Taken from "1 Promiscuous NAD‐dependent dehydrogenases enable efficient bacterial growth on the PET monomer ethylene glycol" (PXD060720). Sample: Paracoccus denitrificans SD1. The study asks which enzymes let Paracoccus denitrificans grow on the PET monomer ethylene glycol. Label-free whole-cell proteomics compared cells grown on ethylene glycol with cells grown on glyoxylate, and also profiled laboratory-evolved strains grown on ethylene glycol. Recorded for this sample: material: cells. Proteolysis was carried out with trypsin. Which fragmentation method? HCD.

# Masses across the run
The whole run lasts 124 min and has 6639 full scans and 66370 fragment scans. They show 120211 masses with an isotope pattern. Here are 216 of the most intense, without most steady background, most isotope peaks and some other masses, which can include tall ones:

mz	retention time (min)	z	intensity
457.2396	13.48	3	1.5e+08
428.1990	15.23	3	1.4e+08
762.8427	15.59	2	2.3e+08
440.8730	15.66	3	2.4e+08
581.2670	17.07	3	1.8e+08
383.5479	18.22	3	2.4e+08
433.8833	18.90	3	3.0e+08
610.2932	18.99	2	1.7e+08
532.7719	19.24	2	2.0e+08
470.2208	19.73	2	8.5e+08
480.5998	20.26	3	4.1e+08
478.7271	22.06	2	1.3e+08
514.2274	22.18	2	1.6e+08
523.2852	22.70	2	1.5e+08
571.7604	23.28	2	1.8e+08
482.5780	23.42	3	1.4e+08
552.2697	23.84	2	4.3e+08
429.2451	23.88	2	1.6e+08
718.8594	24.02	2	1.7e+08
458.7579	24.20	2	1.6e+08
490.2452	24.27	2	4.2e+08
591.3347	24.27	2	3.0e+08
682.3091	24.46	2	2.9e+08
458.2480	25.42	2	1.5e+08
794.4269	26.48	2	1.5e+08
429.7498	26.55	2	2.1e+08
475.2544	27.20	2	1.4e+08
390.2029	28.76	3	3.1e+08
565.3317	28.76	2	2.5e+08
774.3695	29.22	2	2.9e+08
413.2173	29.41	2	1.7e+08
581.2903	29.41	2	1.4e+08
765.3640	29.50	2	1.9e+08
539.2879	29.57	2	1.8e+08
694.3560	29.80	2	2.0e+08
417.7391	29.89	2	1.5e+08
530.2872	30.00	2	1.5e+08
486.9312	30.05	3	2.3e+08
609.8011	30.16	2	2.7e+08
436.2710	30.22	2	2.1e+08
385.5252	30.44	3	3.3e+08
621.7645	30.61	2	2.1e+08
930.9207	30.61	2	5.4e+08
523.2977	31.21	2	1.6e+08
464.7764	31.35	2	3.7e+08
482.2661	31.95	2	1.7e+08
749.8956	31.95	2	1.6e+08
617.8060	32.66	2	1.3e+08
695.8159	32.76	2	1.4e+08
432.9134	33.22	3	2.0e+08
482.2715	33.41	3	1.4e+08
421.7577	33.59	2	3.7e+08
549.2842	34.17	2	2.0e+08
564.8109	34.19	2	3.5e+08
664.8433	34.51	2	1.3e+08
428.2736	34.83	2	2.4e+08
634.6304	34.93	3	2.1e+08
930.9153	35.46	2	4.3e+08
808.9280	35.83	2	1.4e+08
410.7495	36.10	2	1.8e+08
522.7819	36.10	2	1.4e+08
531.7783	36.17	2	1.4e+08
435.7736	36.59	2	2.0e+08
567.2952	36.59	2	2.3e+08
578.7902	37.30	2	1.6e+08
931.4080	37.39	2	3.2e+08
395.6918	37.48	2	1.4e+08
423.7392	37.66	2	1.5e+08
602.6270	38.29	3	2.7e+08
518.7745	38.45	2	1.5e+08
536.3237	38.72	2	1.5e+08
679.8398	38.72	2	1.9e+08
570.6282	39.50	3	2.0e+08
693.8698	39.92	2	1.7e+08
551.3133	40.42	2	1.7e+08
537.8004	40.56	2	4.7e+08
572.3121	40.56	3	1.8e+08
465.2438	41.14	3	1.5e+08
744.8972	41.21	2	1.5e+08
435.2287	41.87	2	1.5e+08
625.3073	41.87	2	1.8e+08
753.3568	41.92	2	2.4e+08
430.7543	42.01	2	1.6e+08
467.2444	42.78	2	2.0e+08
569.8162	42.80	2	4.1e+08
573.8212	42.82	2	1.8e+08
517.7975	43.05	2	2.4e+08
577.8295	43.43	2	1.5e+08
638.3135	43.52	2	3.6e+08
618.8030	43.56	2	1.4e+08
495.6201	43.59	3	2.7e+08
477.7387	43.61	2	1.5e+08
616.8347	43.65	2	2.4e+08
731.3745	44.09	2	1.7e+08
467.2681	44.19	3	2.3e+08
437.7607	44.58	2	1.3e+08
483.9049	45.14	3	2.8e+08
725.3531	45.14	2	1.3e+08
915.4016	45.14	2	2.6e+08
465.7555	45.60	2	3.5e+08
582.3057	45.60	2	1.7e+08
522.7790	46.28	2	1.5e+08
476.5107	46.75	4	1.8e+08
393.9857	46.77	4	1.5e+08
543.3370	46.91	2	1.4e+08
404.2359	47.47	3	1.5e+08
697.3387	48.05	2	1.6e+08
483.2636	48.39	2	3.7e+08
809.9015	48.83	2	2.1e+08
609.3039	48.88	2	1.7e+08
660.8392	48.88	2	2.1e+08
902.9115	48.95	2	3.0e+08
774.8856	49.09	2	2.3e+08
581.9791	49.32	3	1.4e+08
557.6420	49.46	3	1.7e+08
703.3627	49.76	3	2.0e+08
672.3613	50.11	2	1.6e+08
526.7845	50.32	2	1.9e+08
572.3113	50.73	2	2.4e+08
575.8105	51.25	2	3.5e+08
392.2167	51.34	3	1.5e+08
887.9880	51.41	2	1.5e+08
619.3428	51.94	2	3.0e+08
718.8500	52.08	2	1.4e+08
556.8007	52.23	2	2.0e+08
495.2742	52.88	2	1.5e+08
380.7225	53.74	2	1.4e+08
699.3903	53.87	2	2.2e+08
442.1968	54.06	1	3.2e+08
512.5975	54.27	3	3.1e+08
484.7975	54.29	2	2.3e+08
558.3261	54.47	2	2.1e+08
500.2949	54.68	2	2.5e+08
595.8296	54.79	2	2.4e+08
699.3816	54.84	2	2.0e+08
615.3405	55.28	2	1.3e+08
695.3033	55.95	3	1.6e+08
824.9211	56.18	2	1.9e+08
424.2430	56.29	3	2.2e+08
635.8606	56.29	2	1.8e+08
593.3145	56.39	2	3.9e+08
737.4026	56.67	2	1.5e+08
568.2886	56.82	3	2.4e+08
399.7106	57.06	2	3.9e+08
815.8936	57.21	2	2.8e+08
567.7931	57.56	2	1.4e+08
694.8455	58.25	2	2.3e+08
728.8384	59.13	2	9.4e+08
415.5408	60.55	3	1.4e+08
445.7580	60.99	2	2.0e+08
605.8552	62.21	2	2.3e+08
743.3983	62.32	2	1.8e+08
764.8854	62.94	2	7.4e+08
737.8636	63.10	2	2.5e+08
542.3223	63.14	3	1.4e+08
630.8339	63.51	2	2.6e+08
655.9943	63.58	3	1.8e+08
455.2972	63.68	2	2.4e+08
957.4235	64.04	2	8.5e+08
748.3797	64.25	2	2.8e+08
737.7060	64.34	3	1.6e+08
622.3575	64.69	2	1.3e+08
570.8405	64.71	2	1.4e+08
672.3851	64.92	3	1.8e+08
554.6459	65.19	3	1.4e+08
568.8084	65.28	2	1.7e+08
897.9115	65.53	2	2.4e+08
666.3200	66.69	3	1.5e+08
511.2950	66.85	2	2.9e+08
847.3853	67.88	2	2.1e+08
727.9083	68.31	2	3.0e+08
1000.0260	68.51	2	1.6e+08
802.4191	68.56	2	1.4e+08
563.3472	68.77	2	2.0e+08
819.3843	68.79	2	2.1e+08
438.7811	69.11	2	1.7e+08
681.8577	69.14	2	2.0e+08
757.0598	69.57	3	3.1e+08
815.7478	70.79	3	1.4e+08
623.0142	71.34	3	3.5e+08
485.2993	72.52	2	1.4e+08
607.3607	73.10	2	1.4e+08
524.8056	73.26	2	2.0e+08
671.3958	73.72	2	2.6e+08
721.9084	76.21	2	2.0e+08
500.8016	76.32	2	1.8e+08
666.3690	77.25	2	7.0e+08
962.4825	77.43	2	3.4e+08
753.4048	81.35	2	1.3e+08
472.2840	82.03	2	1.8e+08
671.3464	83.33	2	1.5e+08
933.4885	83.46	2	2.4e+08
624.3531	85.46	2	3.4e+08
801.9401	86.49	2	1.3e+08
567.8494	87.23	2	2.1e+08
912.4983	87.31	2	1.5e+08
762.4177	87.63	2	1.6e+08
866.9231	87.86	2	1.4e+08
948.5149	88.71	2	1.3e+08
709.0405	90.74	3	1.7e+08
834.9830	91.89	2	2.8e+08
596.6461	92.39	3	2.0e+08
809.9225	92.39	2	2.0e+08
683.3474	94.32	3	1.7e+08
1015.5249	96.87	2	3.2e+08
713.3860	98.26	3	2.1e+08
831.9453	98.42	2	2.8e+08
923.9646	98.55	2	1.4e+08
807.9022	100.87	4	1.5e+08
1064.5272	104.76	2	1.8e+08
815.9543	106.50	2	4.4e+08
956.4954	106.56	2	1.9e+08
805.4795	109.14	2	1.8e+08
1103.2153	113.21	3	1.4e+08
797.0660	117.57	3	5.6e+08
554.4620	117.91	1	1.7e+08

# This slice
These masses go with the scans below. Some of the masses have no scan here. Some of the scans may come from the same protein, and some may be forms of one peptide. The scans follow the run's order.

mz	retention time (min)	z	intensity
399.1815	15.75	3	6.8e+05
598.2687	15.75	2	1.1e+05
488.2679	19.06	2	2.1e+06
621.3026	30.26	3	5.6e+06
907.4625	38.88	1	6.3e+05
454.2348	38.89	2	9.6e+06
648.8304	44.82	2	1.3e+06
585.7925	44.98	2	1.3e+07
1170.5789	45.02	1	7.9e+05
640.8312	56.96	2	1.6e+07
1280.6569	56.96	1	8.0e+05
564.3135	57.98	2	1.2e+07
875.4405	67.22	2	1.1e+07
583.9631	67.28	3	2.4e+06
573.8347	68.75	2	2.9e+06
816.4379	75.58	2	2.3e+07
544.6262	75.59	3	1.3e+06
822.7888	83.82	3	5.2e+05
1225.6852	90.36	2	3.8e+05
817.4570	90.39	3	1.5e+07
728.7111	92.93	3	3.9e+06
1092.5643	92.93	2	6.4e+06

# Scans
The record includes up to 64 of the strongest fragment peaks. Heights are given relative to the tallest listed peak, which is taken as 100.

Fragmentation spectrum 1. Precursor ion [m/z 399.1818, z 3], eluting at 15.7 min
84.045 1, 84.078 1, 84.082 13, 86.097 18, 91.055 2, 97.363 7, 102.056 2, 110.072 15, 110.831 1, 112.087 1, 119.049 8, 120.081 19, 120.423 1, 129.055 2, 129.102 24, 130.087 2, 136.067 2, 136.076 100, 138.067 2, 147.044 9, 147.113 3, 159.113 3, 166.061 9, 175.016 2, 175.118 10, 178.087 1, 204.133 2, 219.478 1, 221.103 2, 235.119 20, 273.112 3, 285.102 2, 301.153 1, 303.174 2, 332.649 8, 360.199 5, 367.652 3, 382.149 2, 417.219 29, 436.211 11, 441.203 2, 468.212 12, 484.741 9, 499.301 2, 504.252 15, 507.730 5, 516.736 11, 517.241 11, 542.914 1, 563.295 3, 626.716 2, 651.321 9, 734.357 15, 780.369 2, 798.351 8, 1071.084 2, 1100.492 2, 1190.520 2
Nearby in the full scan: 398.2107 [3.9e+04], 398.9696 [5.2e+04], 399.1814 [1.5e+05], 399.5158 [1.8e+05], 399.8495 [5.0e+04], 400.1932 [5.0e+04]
Match: YPHM(+15.99)FSGGQR
Estimated probability: 0.99
Source protein: ABC transporter related protein (Pden_1667, A1B2M0)
Peak annotations: 175.12 [y1]; 303.17 [y2]; 360.20 [y3]; 417.22 [y4]; 504.25 [y5]; 651.32 [y6]; 798.35 [y7]; 468.21 [y8(2+)]; 516.74 [y9(2+)]; 273.11 [b4(2+)]; 734.36 [y7-CH4SO]; 436.21 [y8-CH4SO(2+)]; 507.73 [y9-H2O(2+)]; 235.12 [internal-PH]; 285.10 [internal-HM(+15.99)]; 84.05 [Q-NH3 immonium]; 110.07 [H immonium]; 112.09 [R-NH3 immonium]; 120.08 [F immonium]; 136.08 [Y immonium]; 517.24 [y9(2+) M+1]

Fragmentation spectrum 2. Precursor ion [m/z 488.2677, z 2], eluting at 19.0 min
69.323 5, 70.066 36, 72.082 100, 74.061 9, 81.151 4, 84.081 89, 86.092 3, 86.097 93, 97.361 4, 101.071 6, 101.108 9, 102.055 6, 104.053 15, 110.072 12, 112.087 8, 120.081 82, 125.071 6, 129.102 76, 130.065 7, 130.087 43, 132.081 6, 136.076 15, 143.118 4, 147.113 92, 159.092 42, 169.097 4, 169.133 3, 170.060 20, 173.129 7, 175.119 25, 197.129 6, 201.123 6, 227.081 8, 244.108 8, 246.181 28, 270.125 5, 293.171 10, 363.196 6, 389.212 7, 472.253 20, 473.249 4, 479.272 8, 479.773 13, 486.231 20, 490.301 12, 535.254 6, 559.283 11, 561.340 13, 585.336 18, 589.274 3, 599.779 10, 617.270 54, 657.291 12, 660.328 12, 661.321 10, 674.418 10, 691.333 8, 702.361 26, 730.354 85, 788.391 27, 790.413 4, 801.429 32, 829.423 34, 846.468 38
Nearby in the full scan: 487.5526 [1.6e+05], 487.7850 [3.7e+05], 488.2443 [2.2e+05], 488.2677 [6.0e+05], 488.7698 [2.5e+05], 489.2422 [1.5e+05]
Match: RAEEMLVK
Estimated probability: 0.95
Source protein: ABC transporter related protein (Pden_1667, A1B2M0)
Peak annotations: 147.11 [y1]; 246.18 [y2]; 490.30 [y4]; 486.23 [b4]; 617.27 [b5]; 730.35 [b6]; 829.42 [b7]; 129.10 [y1-H2O]; 130.09 [y1-NH3]; 589.27 [a5]; 702.36 [a6]; 801.43 [a7]; 72.08 [V immonium]; 84.08 [K-NH3 immonium]; 86.10 [L/I immonium]; 101.11 [K immonium]; 102.06 [E immonium]; 104.05 [M immonium]; 112.09 [R-NH3 immonium]

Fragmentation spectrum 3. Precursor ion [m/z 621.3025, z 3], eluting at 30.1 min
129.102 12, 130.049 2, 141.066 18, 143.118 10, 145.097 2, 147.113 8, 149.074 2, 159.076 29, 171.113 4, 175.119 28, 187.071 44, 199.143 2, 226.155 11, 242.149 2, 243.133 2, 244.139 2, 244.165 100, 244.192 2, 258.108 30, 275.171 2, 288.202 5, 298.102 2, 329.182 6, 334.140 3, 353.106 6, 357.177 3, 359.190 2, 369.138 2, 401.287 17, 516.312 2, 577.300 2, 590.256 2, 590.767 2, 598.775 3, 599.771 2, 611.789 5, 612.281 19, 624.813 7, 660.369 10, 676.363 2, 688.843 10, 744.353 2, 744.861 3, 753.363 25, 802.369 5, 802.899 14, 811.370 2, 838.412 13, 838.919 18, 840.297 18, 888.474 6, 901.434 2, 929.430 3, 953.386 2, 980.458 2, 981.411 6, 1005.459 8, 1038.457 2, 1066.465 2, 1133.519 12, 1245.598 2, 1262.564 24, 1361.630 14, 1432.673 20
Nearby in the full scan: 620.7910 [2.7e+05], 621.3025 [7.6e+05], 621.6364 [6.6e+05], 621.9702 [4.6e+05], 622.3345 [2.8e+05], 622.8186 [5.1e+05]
Match: GEAVEQGTREEVFADPK
Estimated probability: 0.99
Source protein: ABC transporter related protein (Pden_1667, A1B2M0)
Peak annotations: 147.11 [y1]; 244.17 [y2]; 359.19 [y3]; 577.30 [y5]; 676.36 [y6]; 624.81 [y11(2+)]; 688.84 [y12(2+)]; 753.36 [y13(2+)]; 802.90 [y14(2+)]; 838.41 [y15(2+)]; 187.07 [b2]; 258.11 [b3]; 357.18 [b4]; 1432.67 [b13]; 129.10 [y1-H2O]; 226.16 [y2-H2O]; 744.35 [y13-H2O(2+)]; 159.08 [a2]; 329.18 [a4]; 143.12 [internal-AV-CO]; 171.11 [internal-AV]; 334.14 [internal-FAD]; 744.86 [y13-H2O(2+) M+1]; 838.92 [y15(2+) M+1]

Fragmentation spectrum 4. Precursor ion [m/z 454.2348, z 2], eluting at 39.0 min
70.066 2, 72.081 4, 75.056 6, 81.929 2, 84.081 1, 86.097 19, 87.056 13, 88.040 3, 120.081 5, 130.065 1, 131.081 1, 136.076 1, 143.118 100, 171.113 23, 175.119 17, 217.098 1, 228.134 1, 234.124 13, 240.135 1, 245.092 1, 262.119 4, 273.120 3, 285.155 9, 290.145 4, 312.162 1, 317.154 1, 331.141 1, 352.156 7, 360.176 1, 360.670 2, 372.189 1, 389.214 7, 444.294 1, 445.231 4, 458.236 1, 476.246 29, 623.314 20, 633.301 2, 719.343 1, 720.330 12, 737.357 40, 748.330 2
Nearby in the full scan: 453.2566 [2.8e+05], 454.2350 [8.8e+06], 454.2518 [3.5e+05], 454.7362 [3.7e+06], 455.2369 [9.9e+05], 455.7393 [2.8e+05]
Match: GINFSVDR
Estimated probability: 0.99
Source protein: ABC transporter related protein (Pden_1667, A1B2M0)
Peak annotations: 175.12 [y1]; 290.15 [y2]; 389.21 [y3]; 476.25 [y4]; 623.31 [y5]; 312.16 [y5(2+)]; 737.36 [y6]; 171.11 [b2]; 285.16 [b3]; 273.12 [y2-NH3]; 372.19 [y3-NH3]; 458.24 [y4-H2O]; 719.34 [y6-H2O]; 720.33 [y6-NH3]; 360.18 [y6-H2O(2+)]; 360.67 [y6-NH3(2+)]; 143.12 [a2]; 445.23 [prec-H2O(2+)]; 228.13 [internal-IN]; 234.12 [internal-NF-CO]; 262.12 [internal-NF]; 72.08 [V immonium]; 86.10 [L/I immonium]; 87.06 [N immonium]; 88.04 [D immonium]; 120.08 [F immonium]

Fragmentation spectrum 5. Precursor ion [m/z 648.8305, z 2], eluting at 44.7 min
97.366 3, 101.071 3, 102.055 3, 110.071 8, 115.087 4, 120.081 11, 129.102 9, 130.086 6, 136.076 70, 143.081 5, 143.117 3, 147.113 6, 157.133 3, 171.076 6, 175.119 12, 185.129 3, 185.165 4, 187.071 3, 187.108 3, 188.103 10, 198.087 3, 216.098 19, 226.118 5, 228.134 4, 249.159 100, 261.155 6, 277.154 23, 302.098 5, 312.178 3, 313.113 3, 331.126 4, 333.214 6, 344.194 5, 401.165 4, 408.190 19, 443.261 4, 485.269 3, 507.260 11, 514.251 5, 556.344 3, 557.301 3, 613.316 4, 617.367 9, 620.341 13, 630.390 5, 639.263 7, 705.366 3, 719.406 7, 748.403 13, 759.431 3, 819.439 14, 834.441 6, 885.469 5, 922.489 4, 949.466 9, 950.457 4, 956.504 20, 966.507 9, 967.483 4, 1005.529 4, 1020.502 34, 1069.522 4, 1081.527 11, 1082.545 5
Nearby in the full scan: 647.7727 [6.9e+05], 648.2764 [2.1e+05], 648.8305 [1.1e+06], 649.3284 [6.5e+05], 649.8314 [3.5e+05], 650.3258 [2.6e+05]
Match: YIADDVLVM(+15.99)NK
Estimated probability: 0.99
Source protein: ABC transporter related protein (Pden_1667, A1B2M0)
Peak annotations: 147.11 [y1]; 261.16 [y2]; 408.19 [y3]; 507.26 [y4]; 620.34 [y5]; 719.41 [y6]; 834.44 [y7]; 949.47 [y8]; 1020.50 [y9]; 277.15 [b2]; 129.10 [y1-H2O]; 130.09 [y1-NH3]; 344.19 [y3-CH4SO]; 443.26 [y4-CH4SO]; 556.34 [y5-CH4SO]; 885.47 [y8-CH4SO]; 956.50 [y9-CH4SO]; 249.16 [a2]; 157.13 [internal-IA-CO]; 185.13 [internal-IA]; 187.07 [internal-AD]; 302.10 [internal-ADD]; 401.17 [internal-ADDV]; 136.08 [Y immonium]
Apparently also in the isolation window: NTDFAMGQVSVK, charge 2, m/z 648.82; its peaks: 216.10 [b2]; 331.13 [b3]; 333.21 [y3]; 748.40 [y7]; 819.44 [y8]; 966.51 [y9]; 1081.53 [y10]

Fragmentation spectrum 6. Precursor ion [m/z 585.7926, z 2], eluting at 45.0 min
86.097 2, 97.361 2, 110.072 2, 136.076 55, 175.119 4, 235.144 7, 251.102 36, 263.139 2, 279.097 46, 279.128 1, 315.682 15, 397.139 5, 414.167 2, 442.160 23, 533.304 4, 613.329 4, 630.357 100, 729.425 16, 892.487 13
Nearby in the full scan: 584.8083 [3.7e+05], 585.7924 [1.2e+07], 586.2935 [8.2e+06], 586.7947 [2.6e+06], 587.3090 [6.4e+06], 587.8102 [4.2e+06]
Match: DYYVPGSLTR
Estimated probability: 0.99
Source protein: ABC transporter related protein (Pden_1667, A1B2M0)
Peak annotations: 175.12 [y1]; 533.30 [y5]; 630.36 [y6]; 315.68 [y6(2+)]; 729.43 [y7]; 892.49 [y8]; 279.10 [b2]; 442.16 [b3]; 613.33 [y6-NH3]; 251.10 [a2]; 414.17 [a3]; 235.14 [internal-YV-CO]; 263.14 [internal-YV]; 86.10 [L/I immonium]; 136.08 [Y immonium]

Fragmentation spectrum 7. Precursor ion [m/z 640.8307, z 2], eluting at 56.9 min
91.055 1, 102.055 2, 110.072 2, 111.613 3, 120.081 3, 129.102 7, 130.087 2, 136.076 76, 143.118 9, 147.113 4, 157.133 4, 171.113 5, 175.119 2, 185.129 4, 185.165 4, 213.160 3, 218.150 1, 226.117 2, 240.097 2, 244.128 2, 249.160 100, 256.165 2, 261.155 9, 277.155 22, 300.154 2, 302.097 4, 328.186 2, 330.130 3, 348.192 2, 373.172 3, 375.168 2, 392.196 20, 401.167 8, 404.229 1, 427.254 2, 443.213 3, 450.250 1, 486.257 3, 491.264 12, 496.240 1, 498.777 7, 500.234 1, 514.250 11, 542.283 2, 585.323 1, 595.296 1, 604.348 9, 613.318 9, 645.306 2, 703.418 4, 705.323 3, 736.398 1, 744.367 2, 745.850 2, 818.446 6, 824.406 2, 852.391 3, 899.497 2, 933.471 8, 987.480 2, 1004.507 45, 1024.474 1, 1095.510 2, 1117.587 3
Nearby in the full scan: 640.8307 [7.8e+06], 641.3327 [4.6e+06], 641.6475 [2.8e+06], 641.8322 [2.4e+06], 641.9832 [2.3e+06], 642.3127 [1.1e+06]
Compared with scan 5, the neutral mass is about 16.00 Da lighter. Shared peaks include scan 5's b2, y1 and y2. Shifted by that mass: scan 5's y3 to 392.20, y4 to 491.26, y5 to 604.35, y6 to 703.42, y7 to 818.45.
Match: YIADDVLVMNK
Estimated probability: 0.99
Source protein: ABC transporter related protein (Pden_1667, A1B2M0)
Peak annotations: 147.11 [y1]; 261.16 [y2]; 392.20 [y3]; 491.26 [y4]; 604.35 [y5]; 703.42 [y6]; 818.45 [y7]; 933.47 [y8]; 1004.51 [y9]; 1117.59 [y10]; 277.16 [b2]; 348.19 [b3]; 129.10 [y1-H2O]; 130.09 [y1-NH3]; 244.13 [y2-NH3]; 375.17 [y3-NH3]; 987.48 [y9-NH3]; 249.16 [a2]; 157.13 [internal-IA-CO]; 185.13 [internal-IA]; 185.17 [internal-VL-CO]; 213.16 [internal-VL]; 300.15 [internal-IAD]; 302.10 [internal-ADD]; 328.19 [internal-DVL]; 330.13 [internal-DDV]; 401.17 [internal-ADDV]; 427.25 [internal-DVLV]; 443.21 [internal-DDVL]; 136.08 [Y immonium]

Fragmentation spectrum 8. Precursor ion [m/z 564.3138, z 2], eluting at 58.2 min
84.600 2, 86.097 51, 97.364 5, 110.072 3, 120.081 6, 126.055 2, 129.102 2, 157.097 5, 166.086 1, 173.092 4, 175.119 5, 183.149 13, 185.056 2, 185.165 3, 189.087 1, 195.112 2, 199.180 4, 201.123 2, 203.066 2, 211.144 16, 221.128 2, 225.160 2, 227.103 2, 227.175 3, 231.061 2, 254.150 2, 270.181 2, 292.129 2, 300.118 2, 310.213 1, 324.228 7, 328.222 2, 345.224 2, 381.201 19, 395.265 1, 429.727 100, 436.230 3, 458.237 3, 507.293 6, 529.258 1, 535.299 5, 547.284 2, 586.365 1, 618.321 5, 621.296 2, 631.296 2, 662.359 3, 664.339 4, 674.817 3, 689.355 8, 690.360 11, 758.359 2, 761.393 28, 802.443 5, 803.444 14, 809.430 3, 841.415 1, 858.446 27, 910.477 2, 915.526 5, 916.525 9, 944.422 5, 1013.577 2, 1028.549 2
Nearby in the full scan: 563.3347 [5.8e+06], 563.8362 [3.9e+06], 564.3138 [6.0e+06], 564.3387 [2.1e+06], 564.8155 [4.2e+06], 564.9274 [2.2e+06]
Match: VGLPPEVFNR
Estimated probability: 0.99
Source protein: ABC transporter related protein (Pden_1667, A1B2M0)
Peak annotations: 175.12 [y1]; 436.23 [y3]; 535.30 [y4]; 664.34 [y5]; 761.39 [y6]; 381.20 [y6(2+)]; 858.45 [y7]; 429.73 [y7(2+)]; 1028.55 [y9]; 157.10 [b2]; 270.18 [b3]; 841.42 [y7-NH3]; 129.10 [a2]; 195.11 [internal-PP]; 227.10 [internal-PE]; 86.10 [L/I immonium]; 120.08 [F immonium]
Apparently also in the isolation window: LPLLAASDVAR, charge 2, m/z 563.33; its peaks: 211.14 [b2]; 324.23 [b3]; 345.22 [y3]; 547.28 [y5]; 618.32 [y6]; 689.36 [y7]; 802.44 [y8]; 915.53 [y9]

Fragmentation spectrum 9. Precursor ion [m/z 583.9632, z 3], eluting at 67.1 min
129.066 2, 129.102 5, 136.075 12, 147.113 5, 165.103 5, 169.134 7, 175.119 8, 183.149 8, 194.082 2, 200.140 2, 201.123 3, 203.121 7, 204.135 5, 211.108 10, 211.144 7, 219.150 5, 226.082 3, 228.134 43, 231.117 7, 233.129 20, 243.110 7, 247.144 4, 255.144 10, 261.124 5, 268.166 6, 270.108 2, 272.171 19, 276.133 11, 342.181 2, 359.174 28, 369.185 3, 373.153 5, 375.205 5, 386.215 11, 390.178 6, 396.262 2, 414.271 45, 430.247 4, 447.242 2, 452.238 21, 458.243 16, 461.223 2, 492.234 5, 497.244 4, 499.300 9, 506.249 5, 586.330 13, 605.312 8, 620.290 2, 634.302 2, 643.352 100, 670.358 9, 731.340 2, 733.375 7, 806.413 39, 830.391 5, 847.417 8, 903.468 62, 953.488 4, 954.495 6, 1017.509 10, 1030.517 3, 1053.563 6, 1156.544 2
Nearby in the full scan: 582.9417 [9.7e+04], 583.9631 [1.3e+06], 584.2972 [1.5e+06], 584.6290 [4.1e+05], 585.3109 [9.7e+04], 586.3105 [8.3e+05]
Match: VQMVFQNPYGSLNPR
Estimated probability: 0.99
Source protein: ABC transporter related protein (Pden_1667, A1B2M0)
Peak annotations: 175.12 [y1]; 272.17 [y2]; 386.22 [y3]; 499.30 [y4]; 586.33 [y5]; 643.35 [y6]; 806.41 [y7]; 903.47 [y8]; 452.24 [y8(2+)]; 1017.51 [y9]; 228.13 [b2]; 359.17 [b3]; 458.24 [b4]; 605.31 [b5]; 733.38 [b6]; 847.42 [b7]; 255.14 [y2-NH3]; 369.19 [y3-NH3]; 211.11 [b2-NH3]; 830.39 [b7-NH3]; 200.14 [a2]; 430.25 [a4]; 201.12 [internal-SL]; 203.12 [internal-MV-CO]; 219.15 [internal-VF-CO]; 231.12 [internal-MV]; 233.13 [internal-PY-CO]; 243.11 [internal-QN]; 247.14 [internal-VF]; 261.12 [internal-PY]; 276.13 [internal-FQ]; 375.21 [internal-VFQ]; 390.18 [internal-FQN]; 136.08 [Y immonium]

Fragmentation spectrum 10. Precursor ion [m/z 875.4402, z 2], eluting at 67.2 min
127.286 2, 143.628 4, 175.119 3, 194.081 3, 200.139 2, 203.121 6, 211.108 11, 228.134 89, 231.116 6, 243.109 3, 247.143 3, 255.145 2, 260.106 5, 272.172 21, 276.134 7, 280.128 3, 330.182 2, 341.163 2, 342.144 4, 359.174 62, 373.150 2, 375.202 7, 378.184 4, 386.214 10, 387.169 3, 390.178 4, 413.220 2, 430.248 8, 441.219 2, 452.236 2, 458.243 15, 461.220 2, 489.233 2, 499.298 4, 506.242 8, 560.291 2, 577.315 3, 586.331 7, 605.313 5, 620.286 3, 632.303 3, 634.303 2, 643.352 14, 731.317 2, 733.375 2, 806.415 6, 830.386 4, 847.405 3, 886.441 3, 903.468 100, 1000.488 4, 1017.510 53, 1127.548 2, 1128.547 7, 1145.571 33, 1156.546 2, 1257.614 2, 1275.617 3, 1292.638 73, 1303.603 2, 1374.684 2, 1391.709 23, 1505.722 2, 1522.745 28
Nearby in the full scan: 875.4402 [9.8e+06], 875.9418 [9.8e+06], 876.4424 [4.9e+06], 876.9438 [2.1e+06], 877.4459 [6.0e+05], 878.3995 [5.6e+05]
The same neutral mass as scan 9, in a different charge state and at about the same time. Recurring here: scan 9's y3, y4, y5, y6, y7, y8, y8(2+) and y9.
Match: VQMVFQNPYGSLNPR
Estimated probability: 0.99
Source protein: ABC transporter related protein (Pden_1667, A1B2M0)
Peak annotations: 175.12 [y1]; 272.17 [y2]; 386.21 [y3]; 499.30 [y4]; 586.33 [y5]; 643.35 [y6]; 806.42 [y7]; 903.47 [y8]; 452.24 [y8(2+)]; 1017.51 [y9]; 1145.57 [y10]; 1292.64 [y11]; 1391.71 [y12]; 1522.75 [y13]; 228.13 [b2]; 359.17 [b3]; 458.24 [b4]; 605.31 [b5]; 733.38 [b6]; 847.41 [b7]; 255.15 [y2-NH3]; 886.44 [y8-NH3]; 1000.49 [y9-NH3]; 1127.55 [y10-H2O]; 1128.55 [y10-NH3]; 1275.62 [y11-NH3]; 1374.68 [y12-NH3]; 1505.72 [y13-NH3]; 211.11 [b2-NH3]; 341.16 [b3-H2O]; 342.14 [b3-NH3]; 441.22 [b4-NH3]; 830.39 [b7-NH3]; 200.14 [a2]; 430.25 [a4]; 577.32 [a5]; 203.12 [internal-MV-CO]; 231.12 [internal-MV]; 243.11 [internal-QN]; 247.14 [internal-VF]; 260.11 [internal-QM]; 276.13 [internal-FQ]; 375.20 [internal-VFQ]; 378.18 [internal-MVF]; 390.18 [internal-FQN]; 506.24 [internal-QMVF]; 632.30 [internal-PYGSLN]

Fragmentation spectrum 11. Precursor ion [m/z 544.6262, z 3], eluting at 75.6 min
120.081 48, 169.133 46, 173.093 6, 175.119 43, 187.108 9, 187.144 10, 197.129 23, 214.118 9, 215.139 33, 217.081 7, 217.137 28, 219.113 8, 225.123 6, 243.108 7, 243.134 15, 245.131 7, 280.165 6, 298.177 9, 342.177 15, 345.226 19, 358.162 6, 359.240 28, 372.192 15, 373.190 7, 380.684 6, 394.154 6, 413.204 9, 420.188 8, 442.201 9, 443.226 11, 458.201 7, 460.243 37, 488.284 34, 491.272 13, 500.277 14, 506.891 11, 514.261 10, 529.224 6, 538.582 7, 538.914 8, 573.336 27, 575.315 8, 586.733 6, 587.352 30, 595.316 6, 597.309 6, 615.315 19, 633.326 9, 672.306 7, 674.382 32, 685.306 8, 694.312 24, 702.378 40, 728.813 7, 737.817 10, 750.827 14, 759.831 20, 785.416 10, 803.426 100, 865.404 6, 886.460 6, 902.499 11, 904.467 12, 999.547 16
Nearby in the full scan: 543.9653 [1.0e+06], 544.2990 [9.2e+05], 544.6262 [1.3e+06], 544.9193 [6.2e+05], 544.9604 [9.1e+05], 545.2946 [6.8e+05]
Match: ELFAATPVTDVEAIR
Estimated probability: 0.99
Source protein: ABC transporter related protein (Pden_1667, A1B2M0)
Peak annotations: 175.12 [y1]; 359.24 [y3]; 488.28 [y4]; 587.35 [y5]; 702.38 [y6]; 803.43 [y7]; 902.50 [y8]; 999.55 [y9]; 500.28 [y9(2+)]; 243.13 [b2]; 633.33 [b6]; 785.42 [y7-H2O]; 491.27 [y9-H2O(2+)]; 225.12 [b2-H2O]; 372.19 [b3-H2O]; 443.23 [b4-H2O]; 514.26 [b5-H2O]; 615.32 [b6-H2O]; 215.14 [a2]; 169.13 [internal-PV-CO]; 173.09 [internal-AT]; 197.13 [internal-PV]; 217.08 [internal-TD]; 219.11 [internal-FA]; 280.17 [internal-TPV-H2O]; 298.18 [internal-TPV]; 413.20 [internal-PVTD]; 120.08 [F immonium]
Apparently also in the isolation window: VNQIGTLTETLDAVR, charge 3, m/z 543.96; its peaks: 214.12 [b2]; 342.18 [b3]; 345.23 [y3]; 573.34 [y5]; 674.38 [y6]

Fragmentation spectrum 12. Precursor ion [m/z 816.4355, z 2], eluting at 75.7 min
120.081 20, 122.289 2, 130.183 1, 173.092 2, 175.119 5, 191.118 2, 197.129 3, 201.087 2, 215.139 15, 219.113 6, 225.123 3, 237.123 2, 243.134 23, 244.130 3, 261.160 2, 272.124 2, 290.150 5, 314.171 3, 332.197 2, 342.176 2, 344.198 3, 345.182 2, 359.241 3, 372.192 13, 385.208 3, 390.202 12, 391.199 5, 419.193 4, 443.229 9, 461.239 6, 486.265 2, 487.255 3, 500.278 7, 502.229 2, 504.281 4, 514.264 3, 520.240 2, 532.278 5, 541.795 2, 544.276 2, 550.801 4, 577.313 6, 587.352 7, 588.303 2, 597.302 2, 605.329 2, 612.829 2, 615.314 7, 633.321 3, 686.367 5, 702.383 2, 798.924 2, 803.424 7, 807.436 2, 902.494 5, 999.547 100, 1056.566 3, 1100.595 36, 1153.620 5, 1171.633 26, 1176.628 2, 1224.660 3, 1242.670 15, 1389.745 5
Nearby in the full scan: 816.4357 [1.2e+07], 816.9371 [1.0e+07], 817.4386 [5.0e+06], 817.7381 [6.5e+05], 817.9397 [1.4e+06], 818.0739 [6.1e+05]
The same neutral mass as scan 11, at another charge and at about the same time. Shared peaks include scan 11's y1, y3, y5, y6, y7, y8, y9 and y9(2+).
Match: ELFAATPVTDVEAIR
Estimated probability: 0.99
Source protein: ABC transporter related protein (Pden_1667, A1B2M0)
Peak annotations: 175.12 [y1]; 359.24 [y3]; 587.35 [y5]; 702.38 [y6]; 803.42 [y7]; 902.49 [y8]; 999.55 [y9]; 500.28 [y9(2+)]; 1100.60 [y10]; 550.80 [y10(2+)]; 1171.63 [y11]; 1242.67 [y12]; 1389.75 [y13]; 243.13 [b2]; 390.20 [b3]; 461.24 [b4]; 532.28 [b5]; 633.32 [b6]; 541.80 [y10-H2O(2+)]; 1153.62 [y11-H2O]; 577.31 [y11-H2O(2+)]; 1224.66 [y12-H2O]; 612.83 [y12-H2O(2+)]; 686.37 [y13-H2O(2+)]; 225.12 [b2-H2O]; 372.19 [b3-H2O]; 443.23 [b4-H2O]; 514.26 [b5-H2O]; 615.31 [b6-H2O]; 215.14 [a2]; 504.28 [a5]; 605.33 [a6]; 807.44 [prec-H2O(2+)]; 173.09 [internal-AT]; 191.12 [internal-FA-CO]; 197.13 [internal-PV]; 201.09 [internal-EA]; 219.11 [internal-FA]; 244.13 [internal-AAT]; 261.16 [internal-LF]; 290.15 [internal-FAA]; 314.17 [internal-EAI]; 332.20 [internal-LFA]; 391.20 [internal-FAAT]; 120.08 [F immonium]

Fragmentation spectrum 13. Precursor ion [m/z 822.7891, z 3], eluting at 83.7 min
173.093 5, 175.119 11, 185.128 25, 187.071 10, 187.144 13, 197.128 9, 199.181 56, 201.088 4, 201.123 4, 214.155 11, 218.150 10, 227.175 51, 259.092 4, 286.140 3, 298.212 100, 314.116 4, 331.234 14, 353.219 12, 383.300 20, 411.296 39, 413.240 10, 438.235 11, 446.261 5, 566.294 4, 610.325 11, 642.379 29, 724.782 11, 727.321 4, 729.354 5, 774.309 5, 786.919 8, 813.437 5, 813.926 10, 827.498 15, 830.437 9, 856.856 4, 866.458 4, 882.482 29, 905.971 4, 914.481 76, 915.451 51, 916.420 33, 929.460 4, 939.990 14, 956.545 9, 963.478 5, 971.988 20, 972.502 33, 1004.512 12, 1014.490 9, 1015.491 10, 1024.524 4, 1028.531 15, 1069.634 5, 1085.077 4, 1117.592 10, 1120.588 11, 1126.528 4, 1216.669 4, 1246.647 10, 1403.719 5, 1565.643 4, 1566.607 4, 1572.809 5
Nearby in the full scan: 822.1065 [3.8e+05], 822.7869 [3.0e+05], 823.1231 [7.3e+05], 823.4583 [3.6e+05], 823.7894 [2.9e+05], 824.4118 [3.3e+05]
Match: IIALIDPASGGELM(+15.99)IEGKPVDIAK
Estimated probability: 0.99
Source protein: ABC transporter related protein (Pden_1667, A1B2M0)
Peak annotations: 218.15 [y2]; 331.23 [y3]; 446.26 [y4]; 642.38 [y6]; 827.50 [y8]; 956.55 [y9]; 1069.63 [y10]; 1216.67 [y11]; 1572.81 [y15]; 786.92 [y15(2+)]; 830.44 [y16(2+)]; 914.48 [y18(2+)]; 971.99 [y19(2+)]; 1028.53 [y20(2+)]; 1085.08 [y21(2+)]; 1120.59 [y22(2+)]; 227.18 [b2]; 298.21 [b3]; 411.30 [b4]; 201.12 [y2-NH3]; 882.48 [y18-CH4SO(2+)]; 905.97 [y18-NH3(2+)]; 939.99 [y19-CH4SO(2+)]; 963.48 [y19-NH3(2+)]; 199.18 [a2]; 383.30 [a4]; 185.13 [internal-IA]; 187.07 [internal-GE]; 197.13 [internal-PV]; 413.24 [internal-ALID]

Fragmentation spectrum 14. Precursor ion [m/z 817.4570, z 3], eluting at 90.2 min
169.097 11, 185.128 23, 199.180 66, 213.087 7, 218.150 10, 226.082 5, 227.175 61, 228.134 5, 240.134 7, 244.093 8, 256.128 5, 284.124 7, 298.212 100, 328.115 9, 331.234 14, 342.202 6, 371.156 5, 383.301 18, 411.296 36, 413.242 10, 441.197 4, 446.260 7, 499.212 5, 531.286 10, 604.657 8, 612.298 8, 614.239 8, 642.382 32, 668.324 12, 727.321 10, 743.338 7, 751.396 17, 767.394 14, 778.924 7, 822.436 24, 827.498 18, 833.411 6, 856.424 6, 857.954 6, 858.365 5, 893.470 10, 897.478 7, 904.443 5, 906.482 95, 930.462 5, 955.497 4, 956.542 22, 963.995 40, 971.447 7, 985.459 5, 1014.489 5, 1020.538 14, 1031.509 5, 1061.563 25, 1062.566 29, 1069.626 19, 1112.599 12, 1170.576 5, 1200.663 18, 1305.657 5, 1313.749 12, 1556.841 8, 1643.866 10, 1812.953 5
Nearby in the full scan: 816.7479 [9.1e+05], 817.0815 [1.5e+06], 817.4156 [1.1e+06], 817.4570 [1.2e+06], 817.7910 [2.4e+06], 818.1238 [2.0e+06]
Relative to scan 13, this peptide measures about 16.00 Da lighter. The peaks in common include scan 13's b4, y2, y3, y4, y6, y8, y9 and y10. Shifted by that mass, divided by the ion's charge: scan 13's y11 to 1200.66, y15 to 1556.84, y15(2+) to 778.92, y16(2+) to 822.44, y18(2+) to 906.48.
Match: IIALIDPASGGELMIEGKPVDIAK
Estimated probability: 0.99
Source protein: ABC transporter related protein (Pden_1667, A1B2M0)
Peak annotations: 218.15 [y2]; 331.23 [y3]; 446.26 [y4]; 642.38 [y6]; 827.50 [y8]; 956.54 [y9]; 1069.63 [y10]; 1200.66 [y11]; 1313.75 [y12]; 1556.84 [y15]; 778.92 [y15(2+)]; 1643.87 [y16]; 822.44 [y16(2+)]; 857.95 [y17(2+)]; 906.48 [y18(2+)]; 964.00 [y19(2+)]; 1020.54 [y20(2+)]; 1112.60 [y22(2+)]; 227.18 [b2]; 298.21 [b3]; 411.30 [b4]; 897.48 [y18-H2O(2+)]; 199.18 [a2]; 383.30 [a4]; 169.10 [internal-PA]; 185.13 [internal-IA]; 226.08 [internal-GGE-H2O]; 244.09 [internal-GGE]; 256.13 [internal-PAS]; 284.12 [internal-DPA]; 342.20 [internal-LID]; 371.16 [internal-DPAS]; 413.24 [internal-ALID]; 499.21 [internal-PASGGE]
Apparently also in the isolation window: DPDINLVYTINEPAAAGAYEALK, charge 3, m/z 816.75; its peaks: 213.09 [b2]; 328.12 [b3]; 441.20 [b4]; 668.32 [b6]; 751.40 [y7]; 767.39 [b7]; 893.47 [y9]; 930.46 [b8]; 1031.51 [b9]; 1061.56 [y11]

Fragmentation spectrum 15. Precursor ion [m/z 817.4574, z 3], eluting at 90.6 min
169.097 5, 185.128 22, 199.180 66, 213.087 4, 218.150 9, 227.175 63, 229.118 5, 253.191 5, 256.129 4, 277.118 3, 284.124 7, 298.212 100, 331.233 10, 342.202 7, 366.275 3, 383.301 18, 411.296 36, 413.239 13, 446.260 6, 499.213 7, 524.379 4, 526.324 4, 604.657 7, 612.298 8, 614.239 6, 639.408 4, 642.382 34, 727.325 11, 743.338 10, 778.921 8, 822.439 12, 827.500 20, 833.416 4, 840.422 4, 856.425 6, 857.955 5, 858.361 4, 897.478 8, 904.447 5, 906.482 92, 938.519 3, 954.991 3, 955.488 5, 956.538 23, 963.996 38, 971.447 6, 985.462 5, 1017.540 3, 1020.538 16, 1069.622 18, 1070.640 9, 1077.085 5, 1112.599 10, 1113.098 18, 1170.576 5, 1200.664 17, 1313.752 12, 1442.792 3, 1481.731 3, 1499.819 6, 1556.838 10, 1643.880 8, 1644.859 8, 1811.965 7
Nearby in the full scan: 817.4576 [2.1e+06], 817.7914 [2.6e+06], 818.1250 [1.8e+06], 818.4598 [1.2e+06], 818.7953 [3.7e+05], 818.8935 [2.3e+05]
The same precursor as scan 14 and at about the same time. Recurring here: that scan's y15(2+), y16, y16(2+), y17(2+), y18(2+), y19(2+), y20(2+) and y22(2+).
Match: IIALIDPASGGELMIEGKPVDIAK
Estimated probability: 0.99
Source protein: ABC transporter related protein (Pden_1667, A1B2M0)
Peak annotations: 218.15 [y2]; 331.23 [y3]; 446.26 [y4]; 642.38 [y6]; 827.50 [y8]; 956.54 [y9]; 1069.62 [y10]; 1200.66 [y11]; 1313.75 [y12]; 1442.79 [y13]; 1499.82 [y14]; 1556.84 [y15]; 778.92 [y15(2+)]; 1643.88 [y16]; 822.44 [y16(2+)]; 857.96 [y17(2+)]; 1811.97 [y18]; 906.48 [y18(2+)]; 964.00 [y19(2+)]; 1020.54 [y20(2+)]; 1077.09 [y21(2+)]; 1112.60 [y22(2+)]; 227.18 [b2]; 298.21 [b3]; 411.30 [b4]; 524.38 [b5]; 639.41 [b6]; 897.48 [y18-H2O(2+)]; 954.99 [y19-H2O(2+)]; 955.49 [y19-NH3(2+)]; 199.18 [a2]; 383.30 [a4]; 169.10 [internal-PA]; 185.13 [internal-IA]; 213.09 [internal-DP]; 229.12 [internal-ID]; 256.13 [internal-PAS]; 284.12 [internal-DPA]; 342.20 [internal-LID]; 413.24 [internal-ALID]; 499.21 [internal-PASGGE]; 1113.10 [y22(2+) M+1]

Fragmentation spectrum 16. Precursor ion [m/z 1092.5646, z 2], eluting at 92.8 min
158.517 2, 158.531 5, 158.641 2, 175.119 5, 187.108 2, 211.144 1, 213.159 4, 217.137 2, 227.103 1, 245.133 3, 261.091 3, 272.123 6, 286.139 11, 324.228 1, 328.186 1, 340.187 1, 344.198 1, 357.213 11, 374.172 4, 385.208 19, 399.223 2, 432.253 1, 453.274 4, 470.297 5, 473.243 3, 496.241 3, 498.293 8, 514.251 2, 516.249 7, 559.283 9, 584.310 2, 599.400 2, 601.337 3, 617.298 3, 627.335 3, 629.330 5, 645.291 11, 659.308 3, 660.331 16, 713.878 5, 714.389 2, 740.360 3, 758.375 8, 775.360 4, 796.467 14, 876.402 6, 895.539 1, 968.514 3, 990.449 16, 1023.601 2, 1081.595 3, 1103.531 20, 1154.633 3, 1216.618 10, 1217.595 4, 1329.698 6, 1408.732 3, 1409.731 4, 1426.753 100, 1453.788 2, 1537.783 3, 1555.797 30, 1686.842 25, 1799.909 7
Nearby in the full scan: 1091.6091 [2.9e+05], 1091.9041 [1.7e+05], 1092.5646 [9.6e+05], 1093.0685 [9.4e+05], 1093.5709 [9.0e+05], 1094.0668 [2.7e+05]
Match: IGDVLMEPLLLNTDTPSAER
Estimated probability: 0.99
Source protein: ABC transporter related protein (Pden_1667, A1B2M0)
Peak annotations: 175.12 [y1]; 559.28 [y5]; 660.33 [y6]; 775.36 [y7]; 876.40 [y8]; 990.45 [y9]; 1103.53 [y10]; 1216.62 [y11]; 1329.70 [y12]; 1426.75 [y13]; 713.88 [y13(2+)]; 1555.80 [y14]; 1686.84 [y15]; 1799.91 [y16]; 286.14 [b3]; 385.21 [b4]; 498.29 [b5]; 629.33 [b6]; 758.38 [b7]; 968.51 [b9]; 1081.60 [b10]; 1408.73 [y13-H2O]; 1409.73 [y13-NH3]; 1537.78 [y14-H2O]; 740.36 [b7-H2O]; 357.21 [a4]; 470.30 [a5]; 601.34 [a6]; 211.14 [internal-PL]; 213.16 [internal-VL]; 217.14 [internal-LM-CO]; 227.10 [internal-EP]; 245.13 [internal-LM]; 261.09 [internal-ME]; 272.12 [internal-GDV]; 324.23 [internal-PLL]; 328.19 [internal-DVL]; 340.19 [internal-EPL]; 344.20 [internal-VLM]; 374.17 [internal-LME]; 453.27 [internal-EPLL]; 473.24 [internal-VLME]

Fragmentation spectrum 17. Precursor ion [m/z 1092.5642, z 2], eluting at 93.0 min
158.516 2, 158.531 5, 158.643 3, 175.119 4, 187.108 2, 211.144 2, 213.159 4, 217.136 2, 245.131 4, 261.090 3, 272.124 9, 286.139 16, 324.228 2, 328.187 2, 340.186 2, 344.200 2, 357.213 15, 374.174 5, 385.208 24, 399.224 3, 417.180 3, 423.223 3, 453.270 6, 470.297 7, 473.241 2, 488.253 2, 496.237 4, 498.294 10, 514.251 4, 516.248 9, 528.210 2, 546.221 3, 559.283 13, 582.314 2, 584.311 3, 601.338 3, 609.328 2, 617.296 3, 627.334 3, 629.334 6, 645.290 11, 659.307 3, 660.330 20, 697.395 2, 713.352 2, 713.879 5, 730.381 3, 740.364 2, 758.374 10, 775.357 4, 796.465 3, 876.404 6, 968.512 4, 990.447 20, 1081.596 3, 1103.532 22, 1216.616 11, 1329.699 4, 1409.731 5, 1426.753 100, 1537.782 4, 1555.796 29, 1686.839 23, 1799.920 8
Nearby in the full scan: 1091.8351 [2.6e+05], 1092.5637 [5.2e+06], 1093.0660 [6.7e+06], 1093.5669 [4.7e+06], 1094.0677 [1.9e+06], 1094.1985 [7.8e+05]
Same precursor as scan 16 and at about the same time. Recurring here: that scan's y10, y11, y12, y13, y13(2+), y14, y15 and y16.
Match: IGDVLMEPLLLNTDTPSAER
Estimated probability: 0.99
Source protein: ABC transporter related protein (Pden_1667, A1B2M0)
Peak annotations: 175.12 [y1]; 559.28 [y5]; 660.33 [y6]; 775.36 [y7]; 876.40 [y8]; 990.45 [y9]; 1103.53 [y10]; 1216.62 [y11]; 1329.70 [y12]; 1426.75 [y13]; 713.88 [y13(2+)]; 1555.80 [y14]; 1686.84 [y15]; 1799.92 [y16]; 286.14 [b3]; 385.21 [b4]; 498.29 [b5]; 629.33 [b6]; 758.37 [b7]; 968.51 [b9]; 1081.60 [b10]; 1409.73 [y13-NH3]; 1537.78 [y14-H2O]; 740.36 [b7-H2O]; 357.21 [a4]; 470.30 [a5]; 601.34 [a6]; 730.38 [a7]; 211.14 [internal-PL]; 213.16 [internal-VL]; 217.14 [internal-LM-CO]; 245.13 [internal-LM]; 261.09 [internal-ME]; 272.12 [internal-GDV]; 324.23 [internal-PLL]; 328.19 [internal-DVL]; 340.19 [internal-EPL]; 344.20 [internal-VLM]; 374.17 [internal-LME]; 453.27 [internal-EPLL]; 473.24 [internal-VLME]

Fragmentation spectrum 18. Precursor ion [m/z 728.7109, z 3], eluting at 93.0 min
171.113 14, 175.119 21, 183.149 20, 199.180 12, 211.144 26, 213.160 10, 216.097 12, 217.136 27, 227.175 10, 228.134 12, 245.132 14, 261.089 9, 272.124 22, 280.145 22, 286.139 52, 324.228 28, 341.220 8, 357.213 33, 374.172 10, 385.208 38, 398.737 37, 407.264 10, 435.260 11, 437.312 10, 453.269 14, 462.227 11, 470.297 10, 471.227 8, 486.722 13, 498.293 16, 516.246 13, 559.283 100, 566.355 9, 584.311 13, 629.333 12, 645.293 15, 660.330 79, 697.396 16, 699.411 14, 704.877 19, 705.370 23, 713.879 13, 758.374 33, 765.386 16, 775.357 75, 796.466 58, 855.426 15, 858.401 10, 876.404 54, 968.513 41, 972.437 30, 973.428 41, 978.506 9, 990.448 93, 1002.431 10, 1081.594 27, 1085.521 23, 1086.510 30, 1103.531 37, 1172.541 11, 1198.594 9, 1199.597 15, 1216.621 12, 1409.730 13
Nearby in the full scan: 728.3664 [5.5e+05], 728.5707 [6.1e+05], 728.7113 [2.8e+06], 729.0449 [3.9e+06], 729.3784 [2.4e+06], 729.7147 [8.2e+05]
Same neutral mass as scan 17, at another charge and at about the same time. The peaks in common include that scan's y5, y6, y7, y8, y9, y10, y11 and y13(2+).
Match: IGDVLMEPLLLNTDTPSAER
Estimated probability: 0.99
Source protein: ABC transporter related protein (Pden_1667, A1B2M0)
Peak annotations: 175.12 [y1]; 462.23 [y4]; 559.28 [y5]; 280.15 [y5(2+)]; 660.33 [y6]; 775.36 [y7]; 876.40 [y8]; 990.45 [y9]; 1103.53 [y10]; 1216.62 [y11]; 713.88 [y13(2+)]; 171.11 [b2]; 286.14 [b3]; 385.21 [b4]; 498.29 [b5]; 629.33 [b6]; 758.37 [b7]; 855.43 [b8]; 968.51 [b9]; 1081.59 [b10]; 858.40 [y8-H2O]; 972.44 [y9-H2O]; 973.43 [y9-NH3]; 486.72 [y9-H2O(2+)]; 1085.52 [y10-H2O]; 1086.51 [y10-NH3]; 1198.59 [y11-H2O]; 1199.60 [y11-NH3]; 1409.73 [y13-NH3]; 704.88 [y13-H2O(2+)]; 705.37 [y13-NH3(2+)]; 357.21 [a4]; 470.30 [a5]; 183.15 [internal-PL-CO]; 199.18 [internal-LL-CO]; 211.14 [internal-PL]; 213.16 [internal-VL]; 216.10 [internal-NT]; 217.14 [internal-LM-CO]; 227.18 [internal-LL]; 228.13 [internal-LN]; 245.13 [internal-LM]; 261.09 [internal-ME]; 272.12 [internal-GDV]; 324.23 [internal-PLL]; 341.22 [internal-LLN]; 374.17 [internal-LME]; 437.31 [internal-PLLL]; 453.27 [internal-EPLL]; 471.23 [internal-LMEP]

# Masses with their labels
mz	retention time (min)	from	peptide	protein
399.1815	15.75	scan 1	YPHM(+15.99)FSGGQR	ABC transporter related protein (A1B2M0)
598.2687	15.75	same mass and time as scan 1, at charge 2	YPHM(+15.99)FSGGQR	ABC transporter related protein (A1B2M0)
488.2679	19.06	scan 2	RAEEMLVK	ABC transporter related protein (A1B2M0)
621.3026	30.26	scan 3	GEAVEQGTREEVFADPK	ABC transporter related protein (A1B2M0)
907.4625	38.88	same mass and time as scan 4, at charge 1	GINFSVDR	ABC transporter related protein (A1B2M0)
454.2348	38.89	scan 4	GINFSVDR	ABC transporter related protein (A1B2M0)
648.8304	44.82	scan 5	YIADDVLVM(+15.99)NK	ABC transporter related protein (A1B2M0)
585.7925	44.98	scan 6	DYYVPGSLTR	ABC transporter related protein (A1B2M0)
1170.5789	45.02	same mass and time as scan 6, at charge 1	DYYVPGSLTR	ABC transporter related protein (A1B2M0)
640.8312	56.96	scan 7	YIADDVLVMNK	ABC transporter related protein (A1B2M0)
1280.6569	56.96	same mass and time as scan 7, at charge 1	YIADDVLVMNK	ABC transporter related protein (A1B2M0)
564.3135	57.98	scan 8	VGLPPEVFNR	ABC transporter related protein (A1B2M0)
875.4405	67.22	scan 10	VQMVFQNPYGSLNPR	ABC transporter related protein (A1B2M0)
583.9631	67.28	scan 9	VQMVFQNPYGSLNPR	ABC transporter related protein (A1B2M0)
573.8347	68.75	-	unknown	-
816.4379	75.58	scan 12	ELFAATPVTDVEAIR	ABC transporter related protein (A1B2M0)
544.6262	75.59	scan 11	ELFAATPVTDVEAIR	ABC transporter related protein (A1B2M0)
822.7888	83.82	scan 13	IIALIDPASGGELM(+15.99)IEGKPVDIAK	ABC transporter related protein (A1B2M0)
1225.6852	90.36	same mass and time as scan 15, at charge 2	IIALIDPASGGELMIEGKPVDIAK	ABC transporter related protein (A1B2M0)
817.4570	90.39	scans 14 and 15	IIALIDPASGGELMIEGKPVDIAK	ABC transporter related protein (A1B2M0)
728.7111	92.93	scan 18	IGDVLMEPLLLNTDTPSAER	ABC transporter related protein (A1B2M0)
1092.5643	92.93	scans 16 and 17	IGDVLMEPLLLNTDTPSAER	ABC transporter related protein (A1B2M0)

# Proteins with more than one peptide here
- Scans 1, 2, 3, 4, 5, 6, 7, 8, 9, 10, 11, 12, 13, 14, 15, 16, 17 and 18: 11 peptides of ABC transporter related protein (Pden_1667, A1B2M0). These scans cover residues 16-25, 35-42, 62-85, 96-110, 113-132, 135-162, 222-249 and 255-269 of its 283 residues.